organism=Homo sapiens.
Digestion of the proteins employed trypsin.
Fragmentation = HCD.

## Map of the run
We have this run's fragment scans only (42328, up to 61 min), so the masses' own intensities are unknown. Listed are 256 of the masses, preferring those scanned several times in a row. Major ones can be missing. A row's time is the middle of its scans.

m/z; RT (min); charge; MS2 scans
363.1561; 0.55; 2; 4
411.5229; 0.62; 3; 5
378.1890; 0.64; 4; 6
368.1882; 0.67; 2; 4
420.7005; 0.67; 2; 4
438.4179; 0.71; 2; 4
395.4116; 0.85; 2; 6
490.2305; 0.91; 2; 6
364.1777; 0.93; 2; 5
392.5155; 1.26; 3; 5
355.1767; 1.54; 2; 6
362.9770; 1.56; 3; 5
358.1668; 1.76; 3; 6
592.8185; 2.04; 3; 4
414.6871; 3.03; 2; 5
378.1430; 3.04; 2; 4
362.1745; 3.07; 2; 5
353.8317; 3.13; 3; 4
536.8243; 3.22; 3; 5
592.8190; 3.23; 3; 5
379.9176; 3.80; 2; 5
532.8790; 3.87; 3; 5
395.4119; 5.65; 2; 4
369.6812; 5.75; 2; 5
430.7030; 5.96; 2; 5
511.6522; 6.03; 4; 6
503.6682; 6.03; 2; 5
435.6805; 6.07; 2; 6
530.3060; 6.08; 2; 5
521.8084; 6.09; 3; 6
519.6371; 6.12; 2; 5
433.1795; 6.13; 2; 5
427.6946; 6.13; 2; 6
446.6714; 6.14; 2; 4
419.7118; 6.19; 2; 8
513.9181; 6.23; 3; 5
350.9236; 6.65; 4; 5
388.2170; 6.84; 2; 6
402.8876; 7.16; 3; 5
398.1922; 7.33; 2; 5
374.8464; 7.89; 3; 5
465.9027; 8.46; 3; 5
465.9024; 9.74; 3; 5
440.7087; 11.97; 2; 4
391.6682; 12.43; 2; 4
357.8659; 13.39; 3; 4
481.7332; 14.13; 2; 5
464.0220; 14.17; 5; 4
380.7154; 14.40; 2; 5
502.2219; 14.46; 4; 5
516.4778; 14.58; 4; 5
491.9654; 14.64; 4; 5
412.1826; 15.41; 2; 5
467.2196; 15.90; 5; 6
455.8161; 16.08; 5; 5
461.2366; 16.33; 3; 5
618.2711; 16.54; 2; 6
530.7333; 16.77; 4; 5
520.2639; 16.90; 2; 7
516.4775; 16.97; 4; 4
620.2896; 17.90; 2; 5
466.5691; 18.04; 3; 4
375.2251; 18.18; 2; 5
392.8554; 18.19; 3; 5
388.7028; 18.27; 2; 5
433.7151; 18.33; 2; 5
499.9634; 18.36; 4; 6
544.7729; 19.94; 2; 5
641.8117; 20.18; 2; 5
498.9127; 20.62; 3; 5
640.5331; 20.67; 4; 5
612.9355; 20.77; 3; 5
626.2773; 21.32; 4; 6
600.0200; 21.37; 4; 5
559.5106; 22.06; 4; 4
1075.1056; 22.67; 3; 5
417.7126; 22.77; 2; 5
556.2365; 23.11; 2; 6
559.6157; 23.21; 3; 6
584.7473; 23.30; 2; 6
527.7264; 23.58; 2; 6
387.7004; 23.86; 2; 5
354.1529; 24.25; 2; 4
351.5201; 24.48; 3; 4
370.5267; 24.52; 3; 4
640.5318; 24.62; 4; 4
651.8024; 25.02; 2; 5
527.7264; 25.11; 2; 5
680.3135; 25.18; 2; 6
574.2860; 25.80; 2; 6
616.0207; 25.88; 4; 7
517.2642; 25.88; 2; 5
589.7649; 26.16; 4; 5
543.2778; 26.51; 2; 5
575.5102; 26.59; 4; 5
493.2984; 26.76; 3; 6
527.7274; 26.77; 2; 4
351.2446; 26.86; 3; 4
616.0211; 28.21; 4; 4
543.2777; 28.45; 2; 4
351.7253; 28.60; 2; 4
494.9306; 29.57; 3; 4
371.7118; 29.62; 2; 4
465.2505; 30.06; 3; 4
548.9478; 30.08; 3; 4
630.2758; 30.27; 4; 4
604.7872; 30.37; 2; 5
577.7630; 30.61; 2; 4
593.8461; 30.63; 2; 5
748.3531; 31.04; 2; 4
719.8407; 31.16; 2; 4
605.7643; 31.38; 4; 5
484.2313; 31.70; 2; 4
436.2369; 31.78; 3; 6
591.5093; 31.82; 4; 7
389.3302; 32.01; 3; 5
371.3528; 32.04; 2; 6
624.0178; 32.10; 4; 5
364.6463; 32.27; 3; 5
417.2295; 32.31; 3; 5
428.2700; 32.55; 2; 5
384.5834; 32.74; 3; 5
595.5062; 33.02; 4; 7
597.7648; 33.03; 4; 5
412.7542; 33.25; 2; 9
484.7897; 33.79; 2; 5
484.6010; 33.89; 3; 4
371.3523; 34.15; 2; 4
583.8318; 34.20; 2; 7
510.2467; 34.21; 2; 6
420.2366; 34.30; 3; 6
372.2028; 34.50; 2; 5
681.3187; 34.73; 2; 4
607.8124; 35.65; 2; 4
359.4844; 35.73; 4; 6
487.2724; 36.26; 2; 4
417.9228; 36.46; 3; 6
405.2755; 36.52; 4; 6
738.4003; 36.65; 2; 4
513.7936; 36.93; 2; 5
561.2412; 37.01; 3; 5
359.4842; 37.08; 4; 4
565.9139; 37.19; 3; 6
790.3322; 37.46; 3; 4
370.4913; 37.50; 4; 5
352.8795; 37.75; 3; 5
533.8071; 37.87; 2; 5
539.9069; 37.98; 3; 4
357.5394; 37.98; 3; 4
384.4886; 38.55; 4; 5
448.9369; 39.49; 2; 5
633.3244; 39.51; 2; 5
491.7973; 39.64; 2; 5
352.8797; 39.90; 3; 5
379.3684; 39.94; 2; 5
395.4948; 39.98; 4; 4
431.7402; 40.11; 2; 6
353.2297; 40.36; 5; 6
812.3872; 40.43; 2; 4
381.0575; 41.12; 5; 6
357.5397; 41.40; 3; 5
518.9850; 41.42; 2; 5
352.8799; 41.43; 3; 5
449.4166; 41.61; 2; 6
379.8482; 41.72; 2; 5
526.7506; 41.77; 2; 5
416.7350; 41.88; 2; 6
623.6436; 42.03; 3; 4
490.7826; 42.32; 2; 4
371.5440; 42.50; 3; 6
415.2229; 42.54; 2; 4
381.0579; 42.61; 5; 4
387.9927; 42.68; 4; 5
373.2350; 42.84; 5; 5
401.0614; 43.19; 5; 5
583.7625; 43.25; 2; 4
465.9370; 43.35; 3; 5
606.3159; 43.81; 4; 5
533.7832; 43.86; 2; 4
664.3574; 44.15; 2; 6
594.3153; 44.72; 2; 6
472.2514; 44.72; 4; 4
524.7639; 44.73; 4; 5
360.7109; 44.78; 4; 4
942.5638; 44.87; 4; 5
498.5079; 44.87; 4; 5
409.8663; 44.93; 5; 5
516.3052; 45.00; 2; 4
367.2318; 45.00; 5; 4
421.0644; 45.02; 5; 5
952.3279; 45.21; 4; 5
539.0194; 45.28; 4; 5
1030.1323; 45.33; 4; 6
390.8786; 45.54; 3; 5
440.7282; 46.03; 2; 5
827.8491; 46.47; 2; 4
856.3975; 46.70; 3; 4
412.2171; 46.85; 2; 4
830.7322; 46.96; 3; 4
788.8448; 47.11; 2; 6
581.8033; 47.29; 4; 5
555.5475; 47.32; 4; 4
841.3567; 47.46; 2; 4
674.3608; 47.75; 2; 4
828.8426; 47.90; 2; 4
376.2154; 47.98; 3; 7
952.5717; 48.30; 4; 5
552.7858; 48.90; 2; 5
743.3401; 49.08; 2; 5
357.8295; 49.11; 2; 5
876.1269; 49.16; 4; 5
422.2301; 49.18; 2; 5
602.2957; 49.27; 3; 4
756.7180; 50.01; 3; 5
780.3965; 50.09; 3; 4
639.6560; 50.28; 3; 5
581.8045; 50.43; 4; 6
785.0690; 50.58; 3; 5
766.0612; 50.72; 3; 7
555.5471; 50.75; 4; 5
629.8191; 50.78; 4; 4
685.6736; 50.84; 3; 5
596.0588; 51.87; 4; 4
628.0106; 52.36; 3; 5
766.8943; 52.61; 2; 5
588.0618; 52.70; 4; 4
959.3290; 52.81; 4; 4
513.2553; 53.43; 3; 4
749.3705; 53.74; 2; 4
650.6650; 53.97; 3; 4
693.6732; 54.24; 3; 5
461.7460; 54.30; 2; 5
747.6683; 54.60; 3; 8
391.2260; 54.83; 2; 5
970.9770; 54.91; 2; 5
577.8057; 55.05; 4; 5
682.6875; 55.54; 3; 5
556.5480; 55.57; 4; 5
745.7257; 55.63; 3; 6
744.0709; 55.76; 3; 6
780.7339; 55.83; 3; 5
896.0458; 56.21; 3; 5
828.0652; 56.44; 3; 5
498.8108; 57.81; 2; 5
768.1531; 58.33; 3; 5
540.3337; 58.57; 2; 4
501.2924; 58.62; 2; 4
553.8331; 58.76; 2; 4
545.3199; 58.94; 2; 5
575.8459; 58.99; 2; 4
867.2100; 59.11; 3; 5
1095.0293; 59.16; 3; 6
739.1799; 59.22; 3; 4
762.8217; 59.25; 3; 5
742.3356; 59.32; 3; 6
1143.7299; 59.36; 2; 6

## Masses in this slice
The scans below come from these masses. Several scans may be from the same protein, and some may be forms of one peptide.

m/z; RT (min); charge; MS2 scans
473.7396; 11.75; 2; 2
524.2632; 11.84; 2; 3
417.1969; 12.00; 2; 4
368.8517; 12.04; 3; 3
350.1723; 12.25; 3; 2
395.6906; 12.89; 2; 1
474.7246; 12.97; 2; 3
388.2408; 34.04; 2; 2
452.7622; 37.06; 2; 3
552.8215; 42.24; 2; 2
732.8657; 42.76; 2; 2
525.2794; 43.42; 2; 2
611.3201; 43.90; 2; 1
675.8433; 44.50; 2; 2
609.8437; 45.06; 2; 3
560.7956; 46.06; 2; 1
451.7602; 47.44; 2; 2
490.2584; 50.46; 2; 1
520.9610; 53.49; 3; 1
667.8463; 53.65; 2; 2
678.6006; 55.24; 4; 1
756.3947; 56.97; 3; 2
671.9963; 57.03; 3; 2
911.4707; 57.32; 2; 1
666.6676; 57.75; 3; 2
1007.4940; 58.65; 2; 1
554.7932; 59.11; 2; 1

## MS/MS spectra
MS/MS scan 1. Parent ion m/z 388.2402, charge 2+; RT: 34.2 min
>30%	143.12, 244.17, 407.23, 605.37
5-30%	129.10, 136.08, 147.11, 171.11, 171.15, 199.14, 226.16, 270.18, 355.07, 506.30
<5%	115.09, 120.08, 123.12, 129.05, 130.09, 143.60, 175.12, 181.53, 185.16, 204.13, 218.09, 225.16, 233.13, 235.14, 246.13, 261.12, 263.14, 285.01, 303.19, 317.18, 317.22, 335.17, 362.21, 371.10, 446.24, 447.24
Peak assignments:
mz,ion
147.11,y1 +K
244.17,y2 +P
407.23,y3 +Y
506.30,y4 +V
605.37,y5 +V
303.19,y5^2
171.11,b2 +GL
270.18,b3 +V
129.10,y1-H2O
130.09,y1-NH3
226.16,y2-H2O
143.12,a2
171.15,int(VV-CO)
199.14,int(VV)
233.13,int(YP-CO)
235.14,int(VY-CO)
261.12,int(YP)
263.14,int(VY)
362.21,int(VVY)
136.08,immonium Y
Candidates: {"GLVVYPK": "98%"}
Protein: Adenylosuccinate lyase (ADSL, P30566)

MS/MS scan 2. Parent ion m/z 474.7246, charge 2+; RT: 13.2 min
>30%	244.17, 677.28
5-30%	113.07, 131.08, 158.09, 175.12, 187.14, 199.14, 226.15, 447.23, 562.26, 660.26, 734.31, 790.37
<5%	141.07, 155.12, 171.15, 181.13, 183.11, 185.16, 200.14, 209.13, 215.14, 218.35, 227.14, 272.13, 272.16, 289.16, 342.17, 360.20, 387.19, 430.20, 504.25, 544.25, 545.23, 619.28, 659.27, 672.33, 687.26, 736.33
Peak assignments:
mz,ion
175.12,y1 +R
289.16,y2 +N
360.20,y3 +A
447.23,y4 +S
562.26,y5 +D
677.28,y6 +D
790.37,y7 +L
272.16,b2 +[Carbamidomethyl]-TL
387.19,b3 +D
158.09,y1-NH3
272.13,y2-NH3
430.20,y4-NH3
544.25,y5-H2O
545.23,y5-NH3
659.27,y6-H2O
660.26,y6-NH3
131.08,a1
244.17,a2
Candidates: {"[Carbamidomethyl]-TLDDSANR": "85%"}
Protein: Adenylosuccinate lyase (ADSL, P30566)

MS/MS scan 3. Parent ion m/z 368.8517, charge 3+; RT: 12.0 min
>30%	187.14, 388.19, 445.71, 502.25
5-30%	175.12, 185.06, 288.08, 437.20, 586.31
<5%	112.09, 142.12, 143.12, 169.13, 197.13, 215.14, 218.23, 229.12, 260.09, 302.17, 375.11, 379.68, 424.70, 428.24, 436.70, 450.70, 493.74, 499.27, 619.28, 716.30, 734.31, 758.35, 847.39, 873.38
Peak assignments:
mz,ion
175.12,y1 +R
302.17,y5^2
388.19,y6^2 +D[Carbamidomethyl]
445.71,y7^2 +D
502.25,y8^2 +L
215.14,b2 +TL
428.24,y3-NH3
499.27,y4-NH3
586.31,y5-NH3
758.35,y6-NH3
379.68,y6-NH3^2
873.38,y7-NH3
436.70,y7-H2O^2
437.20,y7-NH3^2
493.74,y8-NH3^2
197.13,b2-H2O
187.14,a2
229.12,int(LD)
260.09,int(D[Carbamidomethyl]S)
288.08,int(DD[Carbamidomethyl])
375.11,int(DD[Carbamidomethyl]S)
112.09,immonium R-NH3
Candidates: {"TLDD[Carbamidomethyl]SANRR": "75%"}
Protein: Adenylosuccinate lyase (ADSL, P30566), if the peptide is right

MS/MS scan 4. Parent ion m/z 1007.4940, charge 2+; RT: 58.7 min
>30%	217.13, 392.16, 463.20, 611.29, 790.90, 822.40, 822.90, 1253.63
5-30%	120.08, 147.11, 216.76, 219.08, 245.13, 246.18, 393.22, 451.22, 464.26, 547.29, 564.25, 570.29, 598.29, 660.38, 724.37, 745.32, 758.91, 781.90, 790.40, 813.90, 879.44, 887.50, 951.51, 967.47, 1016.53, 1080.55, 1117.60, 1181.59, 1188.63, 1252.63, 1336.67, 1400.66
Peak assignments:
mz,ion
147.11,y1 +K
246.18,y2 +V
611.29,y5 +M[Dioxidation]AM
724.37,y6 +I
951.51,y8 +NI
1080.55,y9 +E
1181.59,y10 +T
1252.63,y11 +A
822.40,y14^2 +PFM[Oxidation]
790.40,y14-CH4SO^2
451.22,b4-NH3
598.29,b5-NH3
745.32,b6-NH3
392.16,int(PFM[Oxidation])
463.20,int(PFM[Oxidation]A)
564.25,int(PFM[Oxidation]AT)
120.08,immonium F
1253.63,y11 iso1
Candidates: {"QELPFM[Oxidation]ATENIIM[Dioxidation]AMVK": "60%", "QELPFM[Oxidation]ATENIIMAM[Dioxidation]VK": "30%"}
The peaks do not settle the modification site.
Protein: Adenylosuccinate lyase (ADSL, P30566)

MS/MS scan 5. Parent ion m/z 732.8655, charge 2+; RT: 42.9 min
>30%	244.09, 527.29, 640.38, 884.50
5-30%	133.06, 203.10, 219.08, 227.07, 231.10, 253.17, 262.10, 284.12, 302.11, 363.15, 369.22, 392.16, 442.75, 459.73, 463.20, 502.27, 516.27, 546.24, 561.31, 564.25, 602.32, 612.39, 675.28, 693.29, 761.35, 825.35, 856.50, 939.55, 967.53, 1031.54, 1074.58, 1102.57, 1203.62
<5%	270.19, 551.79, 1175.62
Peak assignments:
mz,ion
133.06,y1 +N
262.10,y2 +E
363.15,y3 +T
825.35,y7
270.19,b2 +IR
527.29,b4 +QE
640.38,b5 +L
369.22,b6^2 +P
884.50,b7 +F
442.75,b7^2
1031.54,b8 +M[Oxidation]
516.27,b8^2
1102.57,b9 +A
551.79,b9^2
1203.62,b10 +T
602.32,b10^2
244.09,y2-H2O
761.35,y7-CH4SO
253.17,b2-NH3
967.53,b8-CH4SO
612.39,a5
856.50,a7
1074.58,a9
203.10,int(TE-CO)
219.08,int(M[Oxidation]A)
231.10,int(TE)
392.16,int(PFM[Oxidation])
463.20,int(PFM[Oxidation]A)
564.25,int(PFM[Oxidation]AT)
693.29,int(PFM[Oxidation]ATE)
Candidates: {"IRQELPFM[Oxidation]ATEN": "99%"}
Protein: Adenylosuccinate lyase (ADSL, P30566)

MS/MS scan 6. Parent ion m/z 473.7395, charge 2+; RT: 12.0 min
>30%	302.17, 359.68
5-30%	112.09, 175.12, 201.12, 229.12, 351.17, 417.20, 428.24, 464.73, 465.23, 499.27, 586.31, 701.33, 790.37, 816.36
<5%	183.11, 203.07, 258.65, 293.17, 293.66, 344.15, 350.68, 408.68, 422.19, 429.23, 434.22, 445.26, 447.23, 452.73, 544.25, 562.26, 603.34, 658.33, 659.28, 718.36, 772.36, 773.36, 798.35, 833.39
Peak assignments:
mz,ion
175.12,y1 +R
445.26,y3 +NR
258.65,y4^2 +A
603.34,y5 +S
302.17,y5^2
718.36,y6 +D
359.68,y6^2
833.39,y7 +D
417.20,y7^2
229.12,b2 +LD
344.15,b3 +D
772.36,b7
428.24,y3-NH3
499.27,y4-NH3
586.31,y5-NH3
293.17,y5-H2O^2
293.66,y5-NH3^2
701.33,y6-NH3
350.68,y6-H2O^2
351.17,y6-NH3^2
816.36,y7-NH3
408.68,y7-NH3^2
201.12,a2
464.73,parent-H2O^2
465.23,parent-NH3^2
203.07,int(DS)
112.09,immonium R-NH3
Candidates: {"LDDSANRR": "99%"}
Protein: Adenylosuccinate lyase (ADSL, P30566)

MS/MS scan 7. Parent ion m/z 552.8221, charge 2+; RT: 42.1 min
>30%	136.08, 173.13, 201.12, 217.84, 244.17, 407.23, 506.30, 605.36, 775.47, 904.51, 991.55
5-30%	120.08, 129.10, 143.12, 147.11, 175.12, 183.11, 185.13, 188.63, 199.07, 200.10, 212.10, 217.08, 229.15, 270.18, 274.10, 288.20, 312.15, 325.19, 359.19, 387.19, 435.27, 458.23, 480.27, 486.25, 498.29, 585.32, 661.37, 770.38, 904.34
Relative to scan 1, this peptide measures about 329.16 Da heavier. Shared peaks include that scan's y1, y2, y3, y4 and y5.
Peak assignments:
mz,ion
147.11,y1 +K
244.17,y2 +P
407.23,y3 +Y
506.30,y4 +V
605.36,y5 +V
775.47,y7 +GL
904.51,y8 +E
991.55,y9 +S
201.12,b2 +IS
387.19,b4 +EG
129.10,y1-H2O
183.11,b2-H2O
312.15,b3-H2O
173.13,a2
359.19,a4
199.07,int(SE-H2O)
217.08,int(SE)
270.18,int(GLV)
274.10,int(SEG)
136.08,immonium Y
Candidates: {"ISEGLVVYPK": "99%"}
Protein: Adenylosuccinate lyase (ADSL, P30566)

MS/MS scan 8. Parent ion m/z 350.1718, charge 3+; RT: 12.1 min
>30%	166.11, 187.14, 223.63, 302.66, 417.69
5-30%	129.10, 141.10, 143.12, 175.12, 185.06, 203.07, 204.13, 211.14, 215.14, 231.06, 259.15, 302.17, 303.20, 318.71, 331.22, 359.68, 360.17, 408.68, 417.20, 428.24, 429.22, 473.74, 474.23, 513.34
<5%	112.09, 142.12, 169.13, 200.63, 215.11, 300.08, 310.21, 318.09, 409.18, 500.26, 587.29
Peak assignments:
mz,ion
175.12,y1 +R
331.22,y2 +R
166.11,y2^2
223.63,y3^2 +N[Deamidated]
259.15,y4^2 +A
302.66,y5^2 +S
360.17,y6^2 +D
417.69,y7^2 +D
474.23,y8^2 +L
215.14,b2 +TL
428.24,y3-H2O
429.22,y3-NH3
215.11,y3-NH3^2
500.26,y4-NH3
587.29,y5-NH3
408.68,y7-H2O^2
409.18,y7-NH3^2
187.14,a2
302.17,a3
185.06,int(DS-H2O)
203.07,int(DS)
231.06,int(DD)
300.08,int(DDS-H2O)
318.09,int(DDS)
112.09,immonium R-NH3
Candidates: {"TLDDSAN[Deamidated]RR": "99%"}
Protein: Adenylosuccinate lyase (ADSL, P30566)

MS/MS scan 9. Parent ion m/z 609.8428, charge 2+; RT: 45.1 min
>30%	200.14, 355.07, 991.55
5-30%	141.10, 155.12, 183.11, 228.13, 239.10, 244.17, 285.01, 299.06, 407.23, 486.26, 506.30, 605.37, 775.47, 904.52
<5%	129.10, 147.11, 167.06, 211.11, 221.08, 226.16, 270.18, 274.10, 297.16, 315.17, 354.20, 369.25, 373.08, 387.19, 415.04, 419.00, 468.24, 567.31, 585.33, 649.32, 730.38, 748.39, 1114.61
Compared with scan 7, this peptide measures about 114.04 Da heavier. Shared peaks include that scan's y1, y2, y3, y4, y5, y7, y8 and y9. Shifted by that mass: that scan's b2 to 315.17 (b3 here).
Peak assignments:
mz,ion
147.11,y1 +K
244.17,y2 +P
407.23,y3 +Y
506.30,y4 +V
605.37,y5 +V
775.47,y7 +GL
904.52,y8 +E
991.55,y9 +S
228.13,b2 +NI
315.17,b3 +S
129.10,y1-H2O
226.16,y2-H2O
211.11,b2-NH3
297.16,b3-H2O
200.14,a2
270.18,int(GLV)
274.10,int(SEG)
369.25,int(GLVV)
387.19,int(ISEG)
Candidates: {"NISEGLVVYPK": "99%"}
Protein: Adenylosuccinate lyase (ADSL, P30566)

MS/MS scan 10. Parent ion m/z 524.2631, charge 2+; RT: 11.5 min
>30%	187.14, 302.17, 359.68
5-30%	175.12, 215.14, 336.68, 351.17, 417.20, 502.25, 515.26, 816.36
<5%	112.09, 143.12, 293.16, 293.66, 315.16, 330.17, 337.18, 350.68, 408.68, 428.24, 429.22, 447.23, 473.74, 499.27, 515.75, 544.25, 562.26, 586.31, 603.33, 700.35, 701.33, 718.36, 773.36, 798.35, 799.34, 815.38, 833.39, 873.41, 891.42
Against scan 8, this peptide measures about 0.98 Da lighter. The peaks in common include that scan's b2 and y1. Moved by the same mass, divided by the ion's charge: that scan's y5^2 to 302.17, y6^2 to 359.68, y7^2 to 417.20, y8^2 to 473.74.
Peak assignments:
mz,ion
175.12,y1 +R
603.33,y5
302.17,y5^2
718.36,y6 +D
359.68,y6^2
833.39,y7 +D
417.20,y7^2
473.74,y8^2 +L
215.14,b2 +TL
330.17,b3 +D
873.41,b8
428.24,y3-NH3
499.27,y4-NH3
586.31,y5-NH3
293.16,y5-H2O^2
293.66,y5-NH3^2
700.35,y6-H2O
701.33,y6-NH3
350.68,y6-H2O^2
351.17,y6-NH3^2
815.38,y7-H2O
816.36,y7-NH3
408.68,y7-NH3^2
187.14,a2
515.26,parent-H2O^2
515.75,parent-NH3^2
429.22,int(SANR)
112.09,immonium R-NH3
Candidates: {"TLDDSANRR": "99%"}
Protein: Adenylosuccinate lyase (ADSL, P30566)

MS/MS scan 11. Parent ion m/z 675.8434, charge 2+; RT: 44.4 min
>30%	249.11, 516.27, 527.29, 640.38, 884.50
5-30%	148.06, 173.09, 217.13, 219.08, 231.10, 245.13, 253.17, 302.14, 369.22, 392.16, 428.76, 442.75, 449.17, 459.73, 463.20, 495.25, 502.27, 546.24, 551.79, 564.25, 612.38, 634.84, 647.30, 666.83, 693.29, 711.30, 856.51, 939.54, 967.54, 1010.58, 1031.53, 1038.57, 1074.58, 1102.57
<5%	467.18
Compared with scan 5, this peptide measures about 114.04 Da lighter. Recurring here: scan 5's b5, b6^2, b7, b7^2, b8, b8^2, b9 and b9^2. Moved by the same mass: that scan's y2 to 148.06 (y1 here), y3 to 249.11 (y2 here), y7 to 711.30 (y6 here).
Peak assignments:
mz,ion
148.06,y1 +E
249.11,y2 +T
467.18,y4 +M[Oxidation]A
711.30,y6 +PF
527.29,b4
640.38,b5 +L
369.22,b6^2 +P
884.50,b7 +F
442.75,b7^2
1031.53,b8 +M[Oxidation]
516.27,b8^2
1102.57,b9 +A
551.79,b9^2
231.10,y2-H2O
302.14,y3-H2O
449.17,y4-H2O
647.30,y6-CH4SO
693.29,y6-H2O
253.17,b2-NH3
967.54,b8-CH4SO
1038.57,b9-CH4SO
612.38,a5
856.51,a7
1074.58,a9
666.83,parent-H2O^2
173.09,int(AT)
217.13,int(PF-CO)
219.08,int(M[Oxidation]A)
245.13,int(PF)
392.16,int(PFM[Oxidation])
463.20,int(PFM[Oxidation]A)
564.25,int(PFM[Oxidation]AT)
Candidates: {"IRQELPFM[Oxidation]ATE": "99%"}
Protein: Adenylosuccinate lyase (ADSL, P30566)

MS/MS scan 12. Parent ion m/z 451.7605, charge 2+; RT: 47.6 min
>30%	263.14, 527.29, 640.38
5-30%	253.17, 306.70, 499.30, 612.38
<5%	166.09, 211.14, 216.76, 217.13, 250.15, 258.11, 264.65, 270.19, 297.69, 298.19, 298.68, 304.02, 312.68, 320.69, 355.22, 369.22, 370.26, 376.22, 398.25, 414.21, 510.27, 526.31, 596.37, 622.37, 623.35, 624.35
Relative to scan 11, this peptide measures about 448.17 Da lighter. Recurring here: scan 11's b4, b5 and b6^2. Shifted by that mass: that scan's y6 to 263.14 (y2 here).
Peak assignments:
mz,ion
166.09,y1 +F
263.14,y2 +P
376.22,y3 +L
270.19,b2 +IR
398.25,b3 +Q
527.29,b4 +E
640.38,b5 +L
320.69,b5^2
369.22,b6^2 +P
253.17,b2-NH3
510.27,b4-NH3
622.37,b5-H2O
623.35,b5-NH3
370.26,a3
499.30,a4
612.38,a5
211.14,int(LP)
258.11,int(QE)
414.21,int(RQE)
Candidates: {"IRQELPF": "98%"}
Protein: Adenylosuccinate lyase (ADSL, P30566)

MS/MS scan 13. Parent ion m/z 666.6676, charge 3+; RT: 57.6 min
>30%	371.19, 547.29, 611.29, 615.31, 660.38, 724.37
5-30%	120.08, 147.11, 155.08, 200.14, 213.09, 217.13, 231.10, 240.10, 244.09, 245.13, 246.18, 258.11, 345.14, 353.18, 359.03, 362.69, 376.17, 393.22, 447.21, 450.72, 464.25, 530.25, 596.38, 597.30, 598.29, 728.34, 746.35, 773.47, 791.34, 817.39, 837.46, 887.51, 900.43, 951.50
Peak assignments:
mz,ion
147.11,y1 +K
246.18,y2 +V
393.22,y3 +M[Oxidation]
464.25,y4 +A
611.29,y5 +M[Oxidation]
724.37,y6 +I
362.69,y6^2
837.46,y7 +I
951.50,y8 +N
258.11,b2 +QE
371.19,b3 +L
615.31,b5 +PF
746.35,b6 +M
817.39,b7 +A
547.29,y5-CH4SO
660.38,y6-CH4SO
887.51,y8-CH4SO
240.10,b2-H2O
353.18,b3-H2O
597.30,b5-H2O
598.29,b5-NH3
728.34,b6-H2O
900.43,b8-H2O
213.09,int(TE-H2O)
217.13,int(PF-CO)
231.10,int(TE)
244.09,int(EN)
245.13,int(PF)
345.14,int(TEN)
376.17,int(PFM)
447.21,int(PFMA)
120.08,immonium F
Candidates: {"QELPFMATENIIM[Oxidation]AM[Oxidation]VK": "99%"}
Protein: Adenylosuccinate lyase (ADSL, P30566)

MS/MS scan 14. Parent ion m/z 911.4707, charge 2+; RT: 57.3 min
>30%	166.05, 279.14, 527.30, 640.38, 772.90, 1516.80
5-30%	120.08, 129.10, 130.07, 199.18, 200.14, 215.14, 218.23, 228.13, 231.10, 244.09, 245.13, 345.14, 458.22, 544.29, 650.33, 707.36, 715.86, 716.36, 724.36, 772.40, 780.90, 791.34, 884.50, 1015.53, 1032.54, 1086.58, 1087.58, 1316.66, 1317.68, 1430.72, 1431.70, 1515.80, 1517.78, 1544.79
Compared with scan 5, the neutral mass is about 357.21 Da heavier. Recurring here: that scan's b4, b5 and b7.
Peak assignments:
mz,ion
166.05,y1 +M[Oxidation]
279.14,y2 +I
527.30,b4
640.38,b5 +L
884.50,b7 +PF
1015.53,b8 +M
1086.58,b9 +A
1316.66,b11 +TE
1430.72,b12 +N
715.86,b12^2
772.40,b13^2 +I
215.14,y2-CH4SO
650.33,b11-NH3^2
707.36,b12-NH3^2
200.14,int(NI-CO)
228.13,int(NI)
231.10,int(TE)
244.09,int(EN)
245.13,int(PF)
345.14,int(TEN)
458.22,int(TENI)
120.08,immonium F
716.36,b12^2 iso1
1087.58,b9 iso1
1317.68,b11 iso1
Candidates: {"IRQELPFMATENIIM[Oxidation]": "99%"}
Protein: Adenylosuccinate lyase (ADSL, P30566)

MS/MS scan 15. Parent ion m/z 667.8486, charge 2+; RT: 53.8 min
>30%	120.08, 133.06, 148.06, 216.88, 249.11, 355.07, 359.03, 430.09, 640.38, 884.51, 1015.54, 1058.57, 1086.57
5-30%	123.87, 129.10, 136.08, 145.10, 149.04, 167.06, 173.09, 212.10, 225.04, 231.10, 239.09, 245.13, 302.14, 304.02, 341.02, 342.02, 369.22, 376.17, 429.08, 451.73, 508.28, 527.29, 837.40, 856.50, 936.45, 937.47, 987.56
Relative to scan 11, this peptide measures about 15.99 Da lighter. Shared peaks include scan 11's b4, b5, b6^2, b7, y1 and y2. Shifted by that mass, divided by the ion's charge: that scan's b8 to 1015.54, b8^2 to 508.28, b9 to 1086.57.
Peak assignments:
mz,ion
148.06,y1 +E
249.11,y2 +T
527.29,b4
640.38,b5 +L
369.22,b6^2 +P
884.51,b7 +F
1015.54,b8 +M
508.28,b8^2
1086.57,b9 +A
231.10,y2-H2O
302.14,y3-H2O
856.50,a7
145.10,int(AT-CO)
173.09,int(AT)
245.13,int(PF)
376.17,int(PFM)
120.08,immonium F
Candidates: {"IRQELPFMATE": "99%"}
Protein: Adenylosuccinate lyase (ADSL, P30566)

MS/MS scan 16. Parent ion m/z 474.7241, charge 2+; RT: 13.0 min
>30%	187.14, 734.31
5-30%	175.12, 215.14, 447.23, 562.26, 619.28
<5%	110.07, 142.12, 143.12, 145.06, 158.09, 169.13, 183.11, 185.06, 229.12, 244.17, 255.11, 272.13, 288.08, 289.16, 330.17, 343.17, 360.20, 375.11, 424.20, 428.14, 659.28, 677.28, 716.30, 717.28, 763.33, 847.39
The same precursor as scan 2 and at about the same time. A modification may sit on another residue here, which would move the fragments between the two sites. Shared peaks include scan 2's y1, y2, y3 and y4.
Peak assignments:
mz,ion
175.12,y1 +R
289.16,y2 +N
360.20,y3 +A
447.23,y4 +S
619.28,y5 +D[Carbamidomethyl]
734.31,y6 +D
847.39,y7 +L
424.20,y7^2
215.14,b2 +TL
330.17,b3 +D
158.09,y1-NH3
272.13,y2-NH3
343.17,y3-NH3
716.30,y6-H2O
717.28,y6-NH3
187.14,a2
229.12,int(LD)
288.08,int(DD[Carbamidomethyl])
375.11,int(DD[Carbamidomethyl]S)
Candidates: {"TLDD[Carbamidomethyl]SANR": "70%"}
Protein: Adenylosuccinate lyase (ADSL, P30566), if the peptide is right

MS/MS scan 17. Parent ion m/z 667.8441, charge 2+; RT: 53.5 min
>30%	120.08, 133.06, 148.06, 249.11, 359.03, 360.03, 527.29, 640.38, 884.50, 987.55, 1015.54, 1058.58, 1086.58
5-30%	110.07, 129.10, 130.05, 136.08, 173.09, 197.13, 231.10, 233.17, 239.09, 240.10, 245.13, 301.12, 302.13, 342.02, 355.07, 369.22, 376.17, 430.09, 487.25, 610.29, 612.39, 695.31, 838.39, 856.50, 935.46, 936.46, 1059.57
The same precursor as scan 15 and at about the same time. The peaks in common include that scan's b4, b5, b6^2, b7, b8, b9, y1 and y2.
Peak assignments:
mz,ion
148.06,y1 +E
249.11,y2 +T
695.31,y6
527.29,b4
640.38,b5 +L
369.22,b6^2 +P
884.50,b7 +F
1015.54,b8 +M
1086.58,b9 +A
130.05,y1-H2O
231.10,y2-H2O
302.13,y3-H2O
612.39,a5
856.50,a7
987.55,a8
1058.58,a9
173.09,int(AT)
245.13,int(PF)
376.17,int(PFM)
120.08,immonium F
Candidates: {"IRQELPFMATE": "99%"}
Protein: Adenylosuccinate lyase (ADSL, P30566)

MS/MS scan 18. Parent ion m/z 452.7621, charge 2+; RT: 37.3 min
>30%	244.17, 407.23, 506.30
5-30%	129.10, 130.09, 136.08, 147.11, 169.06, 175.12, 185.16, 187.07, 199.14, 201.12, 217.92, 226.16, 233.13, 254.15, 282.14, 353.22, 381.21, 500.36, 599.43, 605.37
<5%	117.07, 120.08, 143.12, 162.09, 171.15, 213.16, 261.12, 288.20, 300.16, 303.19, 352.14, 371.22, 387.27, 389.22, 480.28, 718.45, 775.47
Compared with scan 1, this peptide measures about 129.04 Da heavier. Recurring here: that scan's y1, y2, y3, y4, y5 and y5^2. Moved by the same mass: that scan's b2 to 300.16 (b3 here).
Peak assignments:
mz,ion
147.11,y1 +K
244.17,y2 +P
407.23,y3 +Y
506.30,y4 +V
605.37,y5 +V
303.19,y5^2
718.45,y6 +L
775.47,y7 +G
187.07,b2 +EG
300.16,b3 +L
129.10,y1-H2O
130.09,y1-NH3
226.16,y2-H2O
389.22,y3-H2O
169.06,b2-H2O
282.14,b3-H2O
381.21,b4-H2O
480.28,b5-H2O
171.15,int(VV-CO)
185.16,int(LV-CO)
199.14,int(VV)
213.16,int(LV)
233.13,int(YP-CO)
261.12,int(YP)
136.08,immonium Y
Candidates: {"EGLVVYPK": "99%"}
Protein: Adenylosuccinate lyase (ADSL, P30566)

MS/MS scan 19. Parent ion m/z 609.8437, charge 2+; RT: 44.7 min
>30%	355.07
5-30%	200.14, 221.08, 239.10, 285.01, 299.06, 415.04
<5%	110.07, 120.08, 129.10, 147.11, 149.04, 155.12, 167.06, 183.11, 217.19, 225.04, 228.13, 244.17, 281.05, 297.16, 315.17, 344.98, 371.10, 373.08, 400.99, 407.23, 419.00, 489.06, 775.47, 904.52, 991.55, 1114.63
The same precursor as scan 9 and at about the same time. Shared peaks include scan 9's b2, b3, y1, y2, y3, y7, y8 and y9.
Peak assignments:
mz,ion
147.11,y1 +K
244.17,y2 +P
407.23,y3 +Y
775.47,y7
904.52,y8 +E
991.55,y9 +S
228.13,b2 +NI
315.17,b3 +S
129.10,y1-H2O
297.16,b3-H2O
200.14,a2
Candidates: {"NISEGLVVYPK": "90%"}
Protein: Adenylosuccinate lyase (ADSL, P30566)

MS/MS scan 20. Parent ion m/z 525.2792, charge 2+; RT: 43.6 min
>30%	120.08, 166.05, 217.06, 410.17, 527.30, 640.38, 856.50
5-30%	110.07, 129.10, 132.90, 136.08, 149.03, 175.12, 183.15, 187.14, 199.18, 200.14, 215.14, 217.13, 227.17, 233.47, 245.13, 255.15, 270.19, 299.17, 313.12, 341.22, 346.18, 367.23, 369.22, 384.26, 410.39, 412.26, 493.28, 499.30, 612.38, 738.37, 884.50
Relative to scan 11, this peptide measures about 301.13 Da lighter. Recurring here: that scan's b4, b5, b6^2 and b7. Moved by the same mass: scan 11's y4 to 166.05 (y1 here), y6 to 410.17 (y3 here).
Peak assignments:
mz,ion
166.05,y1 +M[Oxidation]
313.12,y2 +F
410.17,y3 +P
270.19,b2 +IR
527.30,b4 +QE
640.38,b5 +L
369.22,b6^2 +P
884.50,b7 +F
346.18,y3-CH4SO
255.15,b4-H2O^2
499.30,a4
612.38,a5
493.28,parent-CH4SO^2
217.13,int(PF-CO)
245.13,int(PF)
120.08,immonium F
Candidates: {"IRQELPFM[Oxidation]": "99%"}
Protein: Adenylosuccinate lyase (ADSL, P30566)

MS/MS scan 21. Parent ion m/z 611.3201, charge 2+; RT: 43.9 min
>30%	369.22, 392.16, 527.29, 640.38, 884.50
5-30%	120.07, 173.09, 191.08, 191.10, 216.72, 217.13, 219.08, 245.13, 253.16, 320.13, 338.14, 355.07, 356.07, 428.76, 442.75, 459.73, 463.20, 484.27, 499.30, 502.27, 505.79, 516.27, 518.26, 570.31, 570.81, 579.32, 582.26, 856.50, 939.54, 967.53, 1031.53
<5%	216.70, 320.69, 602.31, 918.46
Against scan 11, the neutral mass is about 129.05 Da lighter. Shared peaks include that scan's b4, b5, b6^2, b7, b7^2, b8 and b8^2. Shifted by that mass: scan 11's y2 to 120.07 (y1 here), y4 to 338.14 (y3 here), y6 to 582.26 (y5 here).
Peak assignments:
mz,ion
120.07,y1 +T
191.10,y2 +A
338.14,y3 +M[Oxidation]
582.26,y5 +PF
527.29,b4
640.38,b5 +L
320.69,b5^2
369.22,b6^2 +P
884.50,b7 +F
442.75,b7^2
1031.53,b8 +M[Oxidation]
516.27,b8^2
173.09,y2-H2O
320.13,y3-H2O
518.26,y5-CH4SO
253.16,b2-NH3
967.53,b8-CH4SO
499.30,a4
856.50,a7
579.32,parent-CH4SO^2
602.31,parent-H2O^2
191.08,int(M[Oxidation]A-CO)
217.13,int(PF-CO)
219.08,int(M[Oxidation]A)
245.13,int(PF)
392.16,int(PFM[Oxidation])
Candidates: {"IRQELPFM[Oxidation]AT": "99%"}
Protein: Adenylosuccinate lyase (ADSL, P30566)

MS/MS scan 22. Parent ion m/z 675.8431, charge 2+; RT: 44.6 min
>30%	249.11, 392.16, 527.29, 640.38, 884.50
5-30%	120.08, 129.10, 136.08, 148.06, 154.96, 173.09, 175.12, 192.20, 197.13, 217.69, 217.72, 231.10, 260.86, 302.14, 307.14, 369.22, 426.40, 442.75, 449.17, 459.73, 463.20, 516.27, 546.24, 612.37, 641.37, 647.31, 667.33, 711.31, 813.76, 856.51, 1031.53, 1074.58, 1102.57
The same precursor as scan 11 and at about the same time. Recurring here: that scan's b7, b7^2, b8, b8^2, b9, y1, y2 and y6.
Peak assignments:
mz,ion
148.06,y1 +E
249.11,y2 +T
711.31,y6
527.29,b4
640.38,b5 +L
369.22,b6^2 +P
884.50,b7 +F
442.75,b7^2
1031.53,b8 +M[Oxidation]
516.27,b8^2
1102.57,b9 +A
231.10,y2-H2O
302.14,y3-H2O
449.17,y4-H2O
647.31,y6-CH4SO
856.51,a7
1074.58,a9
667.33,parent-NH3^2
173.09,int(AT)
392.16,int(PFM[Oxidation])
120.08,immonium F
Candidates: {"IRQELPFM[Oxidation]ATE": "99%"}
Protein: Adenylosuccinate lyase (ADSL, P30566)

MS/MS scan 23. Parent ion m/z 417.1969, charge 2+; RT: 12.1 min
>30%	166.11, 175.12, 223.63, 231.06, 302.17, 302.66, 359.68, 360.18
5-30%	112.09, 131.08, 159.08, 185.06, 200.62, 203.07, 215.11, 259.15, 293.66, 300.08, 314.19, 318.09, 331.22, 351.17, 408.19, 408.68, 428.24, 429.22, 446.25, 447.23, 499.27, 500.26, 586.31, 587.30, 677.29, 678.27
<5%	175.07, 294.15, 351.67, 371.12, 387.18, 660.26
Against scan 6, this peptide measures about 113.09 Da lighter. The peaks in common include that scan's y1, y5^2 and y6^2. Moved by the same mass: scan 6's b3 to 231.06 (b2 here).
Peak assignments:
mz,ion
175.12,y1 +R
331.22,y2 +R
302.17,y5^2 +SAN
359.68,y6^2 +D
231.06,b2 +DD
318.09,b3 +S
314.19,y2-NH3
428.24,y3-NH3
499.27,y4-NH3
586.31,y5-NH3
293.66,y5-NH3^2
351.17,y6-NH3^2
300.08,b3-H2O
371.12,b4-H2O
203.07,a2
408.19,parent-H2O^2
408.68,parent-NH3^2
131.08,int(SA-CO)
159.08,int(SA)
429.22,int(SANR)
112.09,immonium R-NH3
Candidates: {"DDSANRR": "99%"}
Protein: Adenylosuccinate lyase (ADSL, P30566)

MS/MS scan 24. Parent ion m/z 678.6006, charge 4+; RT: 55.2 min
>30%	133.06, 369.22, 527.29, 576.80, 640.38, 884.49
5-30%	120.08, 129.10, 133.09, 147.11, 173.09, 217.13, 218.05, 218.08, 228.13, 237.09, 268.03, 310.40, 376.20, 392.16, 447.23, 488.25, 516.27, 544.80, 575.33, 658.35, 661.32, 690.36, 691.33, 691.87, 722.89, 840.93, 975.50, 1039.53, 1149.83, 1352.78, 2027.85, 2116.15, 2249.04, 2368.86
Peak assignments:
mz,ion
376.20,y4
447.23,y5 +A
575.33,y6 +K
576.80,y11^2
690.36,y13^2 +NI
840.93,y16^2 +ATE
691.33,y19^3 +PFM[Oxidation]
527.29,b4
640.38,b5 +L
369.22,b6^2 +P
884.49,b7 +F
516.27,b8^2 +M[Oxidation]
173.09,int(AT)
228.13,int(NI)
392.16,int(PFM[Oxidation])
120.08,immonium F
Candidates: {"IRQELPFM[Oxidation]ATENIIM[Dioxidation]AMVKAGGSR": "20%", "IRQELPFM[Oxidation]ATENIIMAM[Dioxidation]VKAGGSR": "15%"}
The peaks do not settle the modification site.
Protein: Adenylosuccinate lyase (ADSL, P30566), if the peptide is right

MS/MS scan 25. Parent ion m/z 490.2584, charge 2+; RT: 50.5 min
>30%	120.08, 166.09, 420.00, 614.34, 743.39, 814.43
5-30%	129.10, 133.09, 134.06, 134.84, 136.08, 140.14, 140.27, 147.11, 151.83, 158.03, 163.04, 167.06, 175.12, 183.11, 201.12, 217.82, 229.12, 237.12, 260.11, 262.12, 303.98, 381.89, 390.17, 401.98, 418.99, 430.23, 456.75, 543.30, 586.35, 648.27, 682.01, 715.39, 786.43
Peak assignments:
mz,ion
166.09,y1 +F
237.12,y2 +A
430.23,b3 +RIC[Carbamidomethyl]
543.30,b4 +L
614.34,b5 +A
743.39,b6 +E
814.43,b7 +A
586.35,a5
715.39,a6
786.43,a7
120.08,immonium F
Candidates: {"RIC[Carbamidomethyl]LAEAF": "98%"}
Protein: Adenylosuccinate lyase (ADSL, P30566)

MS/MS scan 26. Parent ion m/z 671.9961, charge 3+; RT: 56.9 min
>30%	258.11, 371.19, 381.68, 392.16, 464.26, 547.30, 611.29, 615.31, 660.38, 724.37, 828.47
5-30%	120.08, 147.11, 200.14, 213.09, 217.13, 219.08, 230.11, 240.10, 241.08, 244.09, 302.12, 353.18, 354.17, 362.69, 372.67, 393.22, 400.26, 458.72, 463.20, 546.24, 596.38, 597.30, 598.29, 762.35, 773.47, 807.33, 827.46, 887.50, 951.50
Compared with scan 13, the neutral mass is about 15.99 Da heavier. Recurring here: that scan's b2, b3, b5, y1, y5, y6, y6^2 and y8. Moved by the same mass: scan 13's b6 to 762.35.
Peak assignments:
mz,ion
147.11,y1 +K
611.29,y5
724.37,y6 +I
362.69,y6^2
951.50,y8 +NI
258.11,b2 +QE
371.19,b3 +L
615.31,b5 +PF
762.35,b6 +M[Oxidation]
240.10,b2-H2O
241.08,b2-NH3
353.18,b3-H2O
354.17,b3-NH3
597.30,b5-H2O
598.29,b5-NH3
230.11,a2
219.08,int(M[Oxidation]A)
244.09,int(EN)
392.16,int(PFM[Oxidation])
463.20,int(PFM[Oxidation]A)
120.08,immonium F
Candidates: {"QELPFM[Oxidation]ATENIIMAM[Dioxidation]VK": "60%", "QELPFM[Oxidation]ATENIIM[Dioxidation]AMVK": "30%"}
The peaks do not settle the modification site.
Protein: Adenylosuccinate lyase (ADSL, P30566)

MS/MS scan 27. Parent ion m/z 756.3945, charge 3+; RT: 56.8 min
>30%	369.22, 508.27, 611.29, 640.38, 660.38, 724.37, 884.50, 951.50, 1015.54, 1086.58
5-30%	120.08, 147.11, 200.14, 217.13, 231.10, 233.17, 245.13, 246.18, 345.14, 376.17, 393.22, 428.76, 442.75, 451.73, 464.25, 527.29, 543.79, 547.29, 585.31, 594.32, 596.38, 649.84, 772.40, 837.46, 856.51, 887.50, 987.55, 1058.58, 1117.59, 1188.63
Compared with scan 13, the neutral mass is about 269.18 Da heavier. Recurring here: that scan's y1, y2, y3, y4, y5, y6, y7 and y8. Shifted by that mass: that scan's b2 to 527.29 (b4 here), b3 to 640.38 (b5 here), b5 to 884.50 (b7 here), b6 to 1015.54 (b8 here), b7 to 1086.58 (b9 here).
Peak assignments:
mz,ion
147.11,y1 +K
246.18,y2 +V
393.22,y3 +M[Oxidation]
464.25,y4 +A
611.29,y5 +M[Oxidation]
724.37,y6 +I
837.46,y7 +I
951.50,y8 +N
527.29,b4
640.38,b5 +L
369.22,b6^2 +P
884.50,b7 +F
442.75,b7^2
1015.54,b8 +M
508.27,b8^2
1086.58,b9 +A
543.79,b9^2
594.32,b10^2 +T
772.40,b13^2 +ENI
547.29,y5-CH4SO
660.38,y6-CH4SO
887.50,y8-CH4SO
1117.59,y10-CH4SO
1188.63,y11-CH4SO
585.31,b10-H2O^2
649.84,b11-H2O^2
856.51,a7
987.55,a8
1058.58,a9
217.13,int(PF-CO)
231.10,int(TE)
245.13,int(PF)
345.14,int(TEN)
376.17,int(PFM)
120.08,immonium F
Candidates: {"IRQELPFMATENIIM[Oxidation]AM[Oxidation]VK": "99%"}
Protein: Adenylosuccinate lyase (ADSL, P30566)

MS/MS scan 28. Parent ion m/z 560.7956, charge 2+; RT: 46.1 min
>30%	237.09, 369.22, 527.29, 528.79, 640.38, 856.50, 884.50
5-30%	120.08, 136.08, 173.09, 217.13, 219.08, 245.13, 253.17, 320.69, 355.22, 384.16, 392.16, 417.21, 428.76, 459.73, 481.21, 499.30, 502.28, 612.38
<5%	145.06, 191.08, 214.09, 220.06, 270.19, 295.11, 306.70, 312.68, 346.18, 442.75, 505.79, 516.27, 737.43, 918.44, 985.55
Against scan 20, this peptide measures about 71.03 Da heavier. The peaks in common include that scan's b2, b4, b5, b6^2 and b7. Moved by the same mass: scan 20's y1 to 237.09 (y2 here), y2 to 384.16 (y3 here), y3 to 481.21 (y4 here).
Peak assignments:
mz,ion
237.09,y2 +M[Oxidation]A
384.16,y3 +F
481.21,y4 +P
270.19,b2 +IR
527.29,b4 +QE
640.38,b5 +L
320.69,b5^2
737.43,b6 +P
369.22,b6^2
884.50,b7 +F
442.75,b7^2
516.27,b8^2 +M[Oxidation]
173.09,y2-CH4SO
219.08,y2-H2O
417.21,y4-CH4SO
253.17,b2-NH3
499.30,a4
612.38,a5
856.50,a7
528.79,parent-CH4SO^2
217.13,int(PF-CO)
245.13,int(PF)
295.11,int(FM[Oxidation])
392.16,int(PFM[Oxidation])
120.08,immonium F
Candidates: {"IRQELPFM[Oxidation]A": "99%"}
Protein: Adenylosuccinate lyase (ADSL, P30566)

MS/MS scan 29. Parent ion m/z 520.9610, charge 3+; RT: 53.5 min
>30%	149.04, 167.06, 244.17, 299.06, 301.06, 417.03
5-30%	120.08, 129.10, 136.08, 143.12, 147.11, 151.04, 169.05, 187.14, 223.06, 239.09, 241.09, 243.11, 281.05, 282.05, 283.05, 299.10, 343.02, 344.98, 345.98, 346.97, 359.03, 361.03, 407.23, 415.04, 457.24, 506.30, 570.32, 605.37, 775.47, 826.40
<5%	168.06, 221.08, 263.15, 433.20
Compared with scan 19, the neutral mass is about 342.19 Da heavier. Shared peaks include that scan's y1, y2, y3 and y7. Moved by the same mass: scan 19's b2 to 570.32 (b5 here).
Peak assignments:
mz,ion
147.11,y1 +K
244.17,y2 +P
407.23,y3 +Y
506.30,y4 +V
605.37,y5 +V
775.47,y7 +GL
457.24,b4
570.32,b5 +I
129.10,y1-H2O
826.40,b8-NH3
187.14,a2
136.08,immonium Y
Candidates: {"TLQNISEGLVVYPK": "99%"}
Protein: Adenylosuccinate lyase (ADSL, P30566)

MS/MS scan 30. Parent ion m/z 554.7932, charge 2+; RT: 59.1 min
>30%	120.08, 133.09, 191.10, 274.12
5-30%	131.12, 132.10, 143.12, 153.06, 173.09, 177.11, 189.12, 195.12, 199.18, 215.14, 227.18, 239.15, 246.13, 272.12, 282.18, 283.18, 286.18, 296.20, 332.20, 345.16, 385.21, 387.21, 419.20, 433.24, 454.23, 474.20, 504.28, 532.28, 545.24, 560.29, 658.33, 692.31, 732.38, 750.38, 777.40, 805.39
Peak assignments:
mz,ion
191.10,y2 +TA
274.12,b2 +IC[Carbamidomethyl]
387.21,b3 +L
658.33,b6 +AEA
805.39,b7 +F
173.09,y2-H2O
286.18,y3-H2O
433.24,y4-H2O
504.28,y5-H2O
246.13,a2
777.40,a7
215.14,int(LT)
272.12,int(AEA)
332.20,int(AFL)
345.16,int(C[Carbamidomethyl]LA)
385.21,int(LAEA)
419.20,int(AEAF)
474.20,int(C[Carbamidomethyl]LAE)
120.08,immonium F
Candidates: {"IC[Carbamidomethyl]LAEAFLTA": "99%"}
Protein: Adenylosuccinate lyase (ADSL, P30566)

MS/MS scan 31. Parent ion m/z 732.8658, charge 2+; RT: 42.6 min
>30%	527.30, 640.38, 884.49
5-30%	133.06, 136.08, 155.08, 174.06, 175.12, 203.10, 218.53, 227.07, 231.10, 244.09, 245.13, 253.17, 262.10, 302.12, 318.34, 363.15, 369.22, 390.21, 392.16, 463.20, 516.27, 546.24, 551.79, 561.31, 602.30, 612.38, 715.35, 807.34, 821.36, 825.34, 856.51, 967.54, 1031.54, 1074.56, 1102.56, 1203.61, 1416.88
Same precursor as scan 5 and at about the same time. The peaks in common include that scan's b8^2, b9, b9^2, b10, y1, y2, y3 and y7.
Peak assignments:
mz,ion
133.06,y1 +N
262.10,y2 +E
363.15,y3 +T
825.34,y7
527.30,b4
640.38,b5 +L
369.22,b6^2 +P
884.49,b7 +F
1031.54,b8 +M[Oxidation]
516.27,b8^2
1102.56,b9 +A
551.79,b9^2
1203.61,b10 +T
602.30,b10^2
244.09,y2-H2O
807.34,y7-H2O
253.17,b2-NH3
967.54,b8-CH4SO
612.38,a5
203.10,int(TE-CO)
231.10,int(TE)
245.13,int(PF)
392.16,int(PFM[Oxidation])
463.20,int(PFM[Oxidation]A)
Candidates: {"IRQELPFM[Oxidation]ATEN": "99%"}
Protein: Adenylosuccinate lyase (ADSL, P30566)

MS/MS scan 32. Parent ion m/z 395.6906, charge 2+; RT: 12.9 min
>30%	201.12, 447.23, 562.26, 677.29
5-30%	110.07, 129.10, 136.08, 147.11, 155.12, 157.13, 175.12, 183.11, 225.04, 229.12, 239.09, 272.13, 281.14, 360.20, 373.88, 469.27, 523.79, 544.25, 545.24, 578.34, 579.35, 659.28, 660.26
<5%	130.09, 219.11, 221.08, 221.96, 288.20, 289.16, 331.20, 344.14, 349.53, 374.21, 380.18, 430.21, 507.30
Compared with scan 6, the neutral mass is about 156.10 Da lighter. Shared peaks include scan 6's b2, b3 and y1. Shifted by that mass: that scan's y3 to 289.16 (y2 here), y5 to 447.23 (y4 here), y6 to 562.26 (y5 here), y7 to 677.29 (y6 here).
Peak assignments:
mz,ion
175.12,y1 +R
289.16,y2 +N
360.20,y3 +A
447.23,y4 +S
562.26,y5 +D
677.29,y6 +D
229.12,b2 +LD
344.14,b3 +D
272.13,y2-NH3
430.21,y4-NH3
544.25,y5-H2O
545.24,y5-NH3
659.28,y6-H2O
660.26,y6-NH3
201.12,a2
Candidates: {"LDDSANR": "99%"}
Protein: Adenylosuccinate lyase (ADSL, P30566)

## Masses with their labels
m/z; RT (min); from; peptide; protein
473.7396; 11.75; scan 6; LDDSANRR; ADSL
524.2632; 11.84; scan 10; TLDDSANRR; ADSL
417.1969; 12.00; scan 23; DDSANRR; ADSL
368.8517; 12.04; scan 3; TLDD[Carbamidomethyl]SANRR (uncertain); ADSL, if the peptide is right
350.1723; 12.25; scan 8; TLDDSAN[Deamidated]RR; ADSL
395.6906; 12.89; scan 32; LDDSANR; ADSL
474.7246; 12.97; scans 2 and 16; [Carbamidomethyl]-TLDDSANR; ADSL
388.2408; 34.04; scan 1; GLVVYPK; ADSL
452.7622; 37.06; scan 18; EGLVVYPK; ADSL
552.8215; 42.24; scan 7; ISEGLVVYPK; ADSL
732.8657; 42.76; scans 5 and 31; IRQELPFM[Oxidation]ATEN; ADSL
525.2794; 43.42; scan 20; IRQELPFM[Oxidation]; ADSL
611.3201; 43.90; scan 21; IRQELPFM[Oxidation]AT; ADSL
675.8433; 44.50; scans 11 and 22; IRQELPFM[Oxidation]ATE; ADSL
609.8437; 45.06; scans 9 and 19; NISEGLVVYPK; ADSL
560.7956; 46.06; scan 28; IRQELPFM[Oxidation]A; ADSL
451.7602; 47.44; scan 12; IRQELPF; ADSL
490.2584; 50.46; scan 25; RIC[Carbamidomethyl]LAEAF; ADSL
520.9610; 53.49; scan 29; TLQNISEGLVVYPK; ADSL
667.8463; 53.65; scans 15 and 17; IRQELPFMATE; ADSL
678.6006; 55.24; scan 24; IRQELPFM[Oxidation]ATENIIM[Dioxidation]AMVKAGGSR (only a guess); ADSL, if the peptide is right
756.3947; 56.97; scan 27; IRQELPFMATENIIM[Oxidation]AM[Oxidation]VK; ADSL
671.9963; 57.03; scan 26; QELPFM[Oxidation]ATENIIMAM[Dioxidation]VK (site uncertain); ADSL
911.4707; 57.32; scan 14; IRQELPFMATENIIM[Oxidation]; ADSL
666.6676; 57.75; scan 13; QELPFMATENIIM[Oxidation]AM[Oxidation]VK; ADSL
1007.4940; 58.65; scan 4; QELPFM[Oxidation]ATENIIM[Dioxidation]AMVK (site uncertain); ADSL
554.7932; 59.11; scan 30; IC[Carbamidomethyl]LAEAFLTA; ADSL

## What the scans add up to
- Scans 1, 2, 4, 5, 6, 7, 8, 9, 10, 11, 12, 13, 14, 15, 17, 18, 19, 20, 21, 22, 23, 25, 26, 27, 28, 29, 30, 31 and 32: 21 peptides of Adenylosuccinate lyase (ADSL, P30566). These scans cover residues 330-348, 354-367 and 373-391 of its 484 residues. Scans 3, 16 and 24 may belong here too.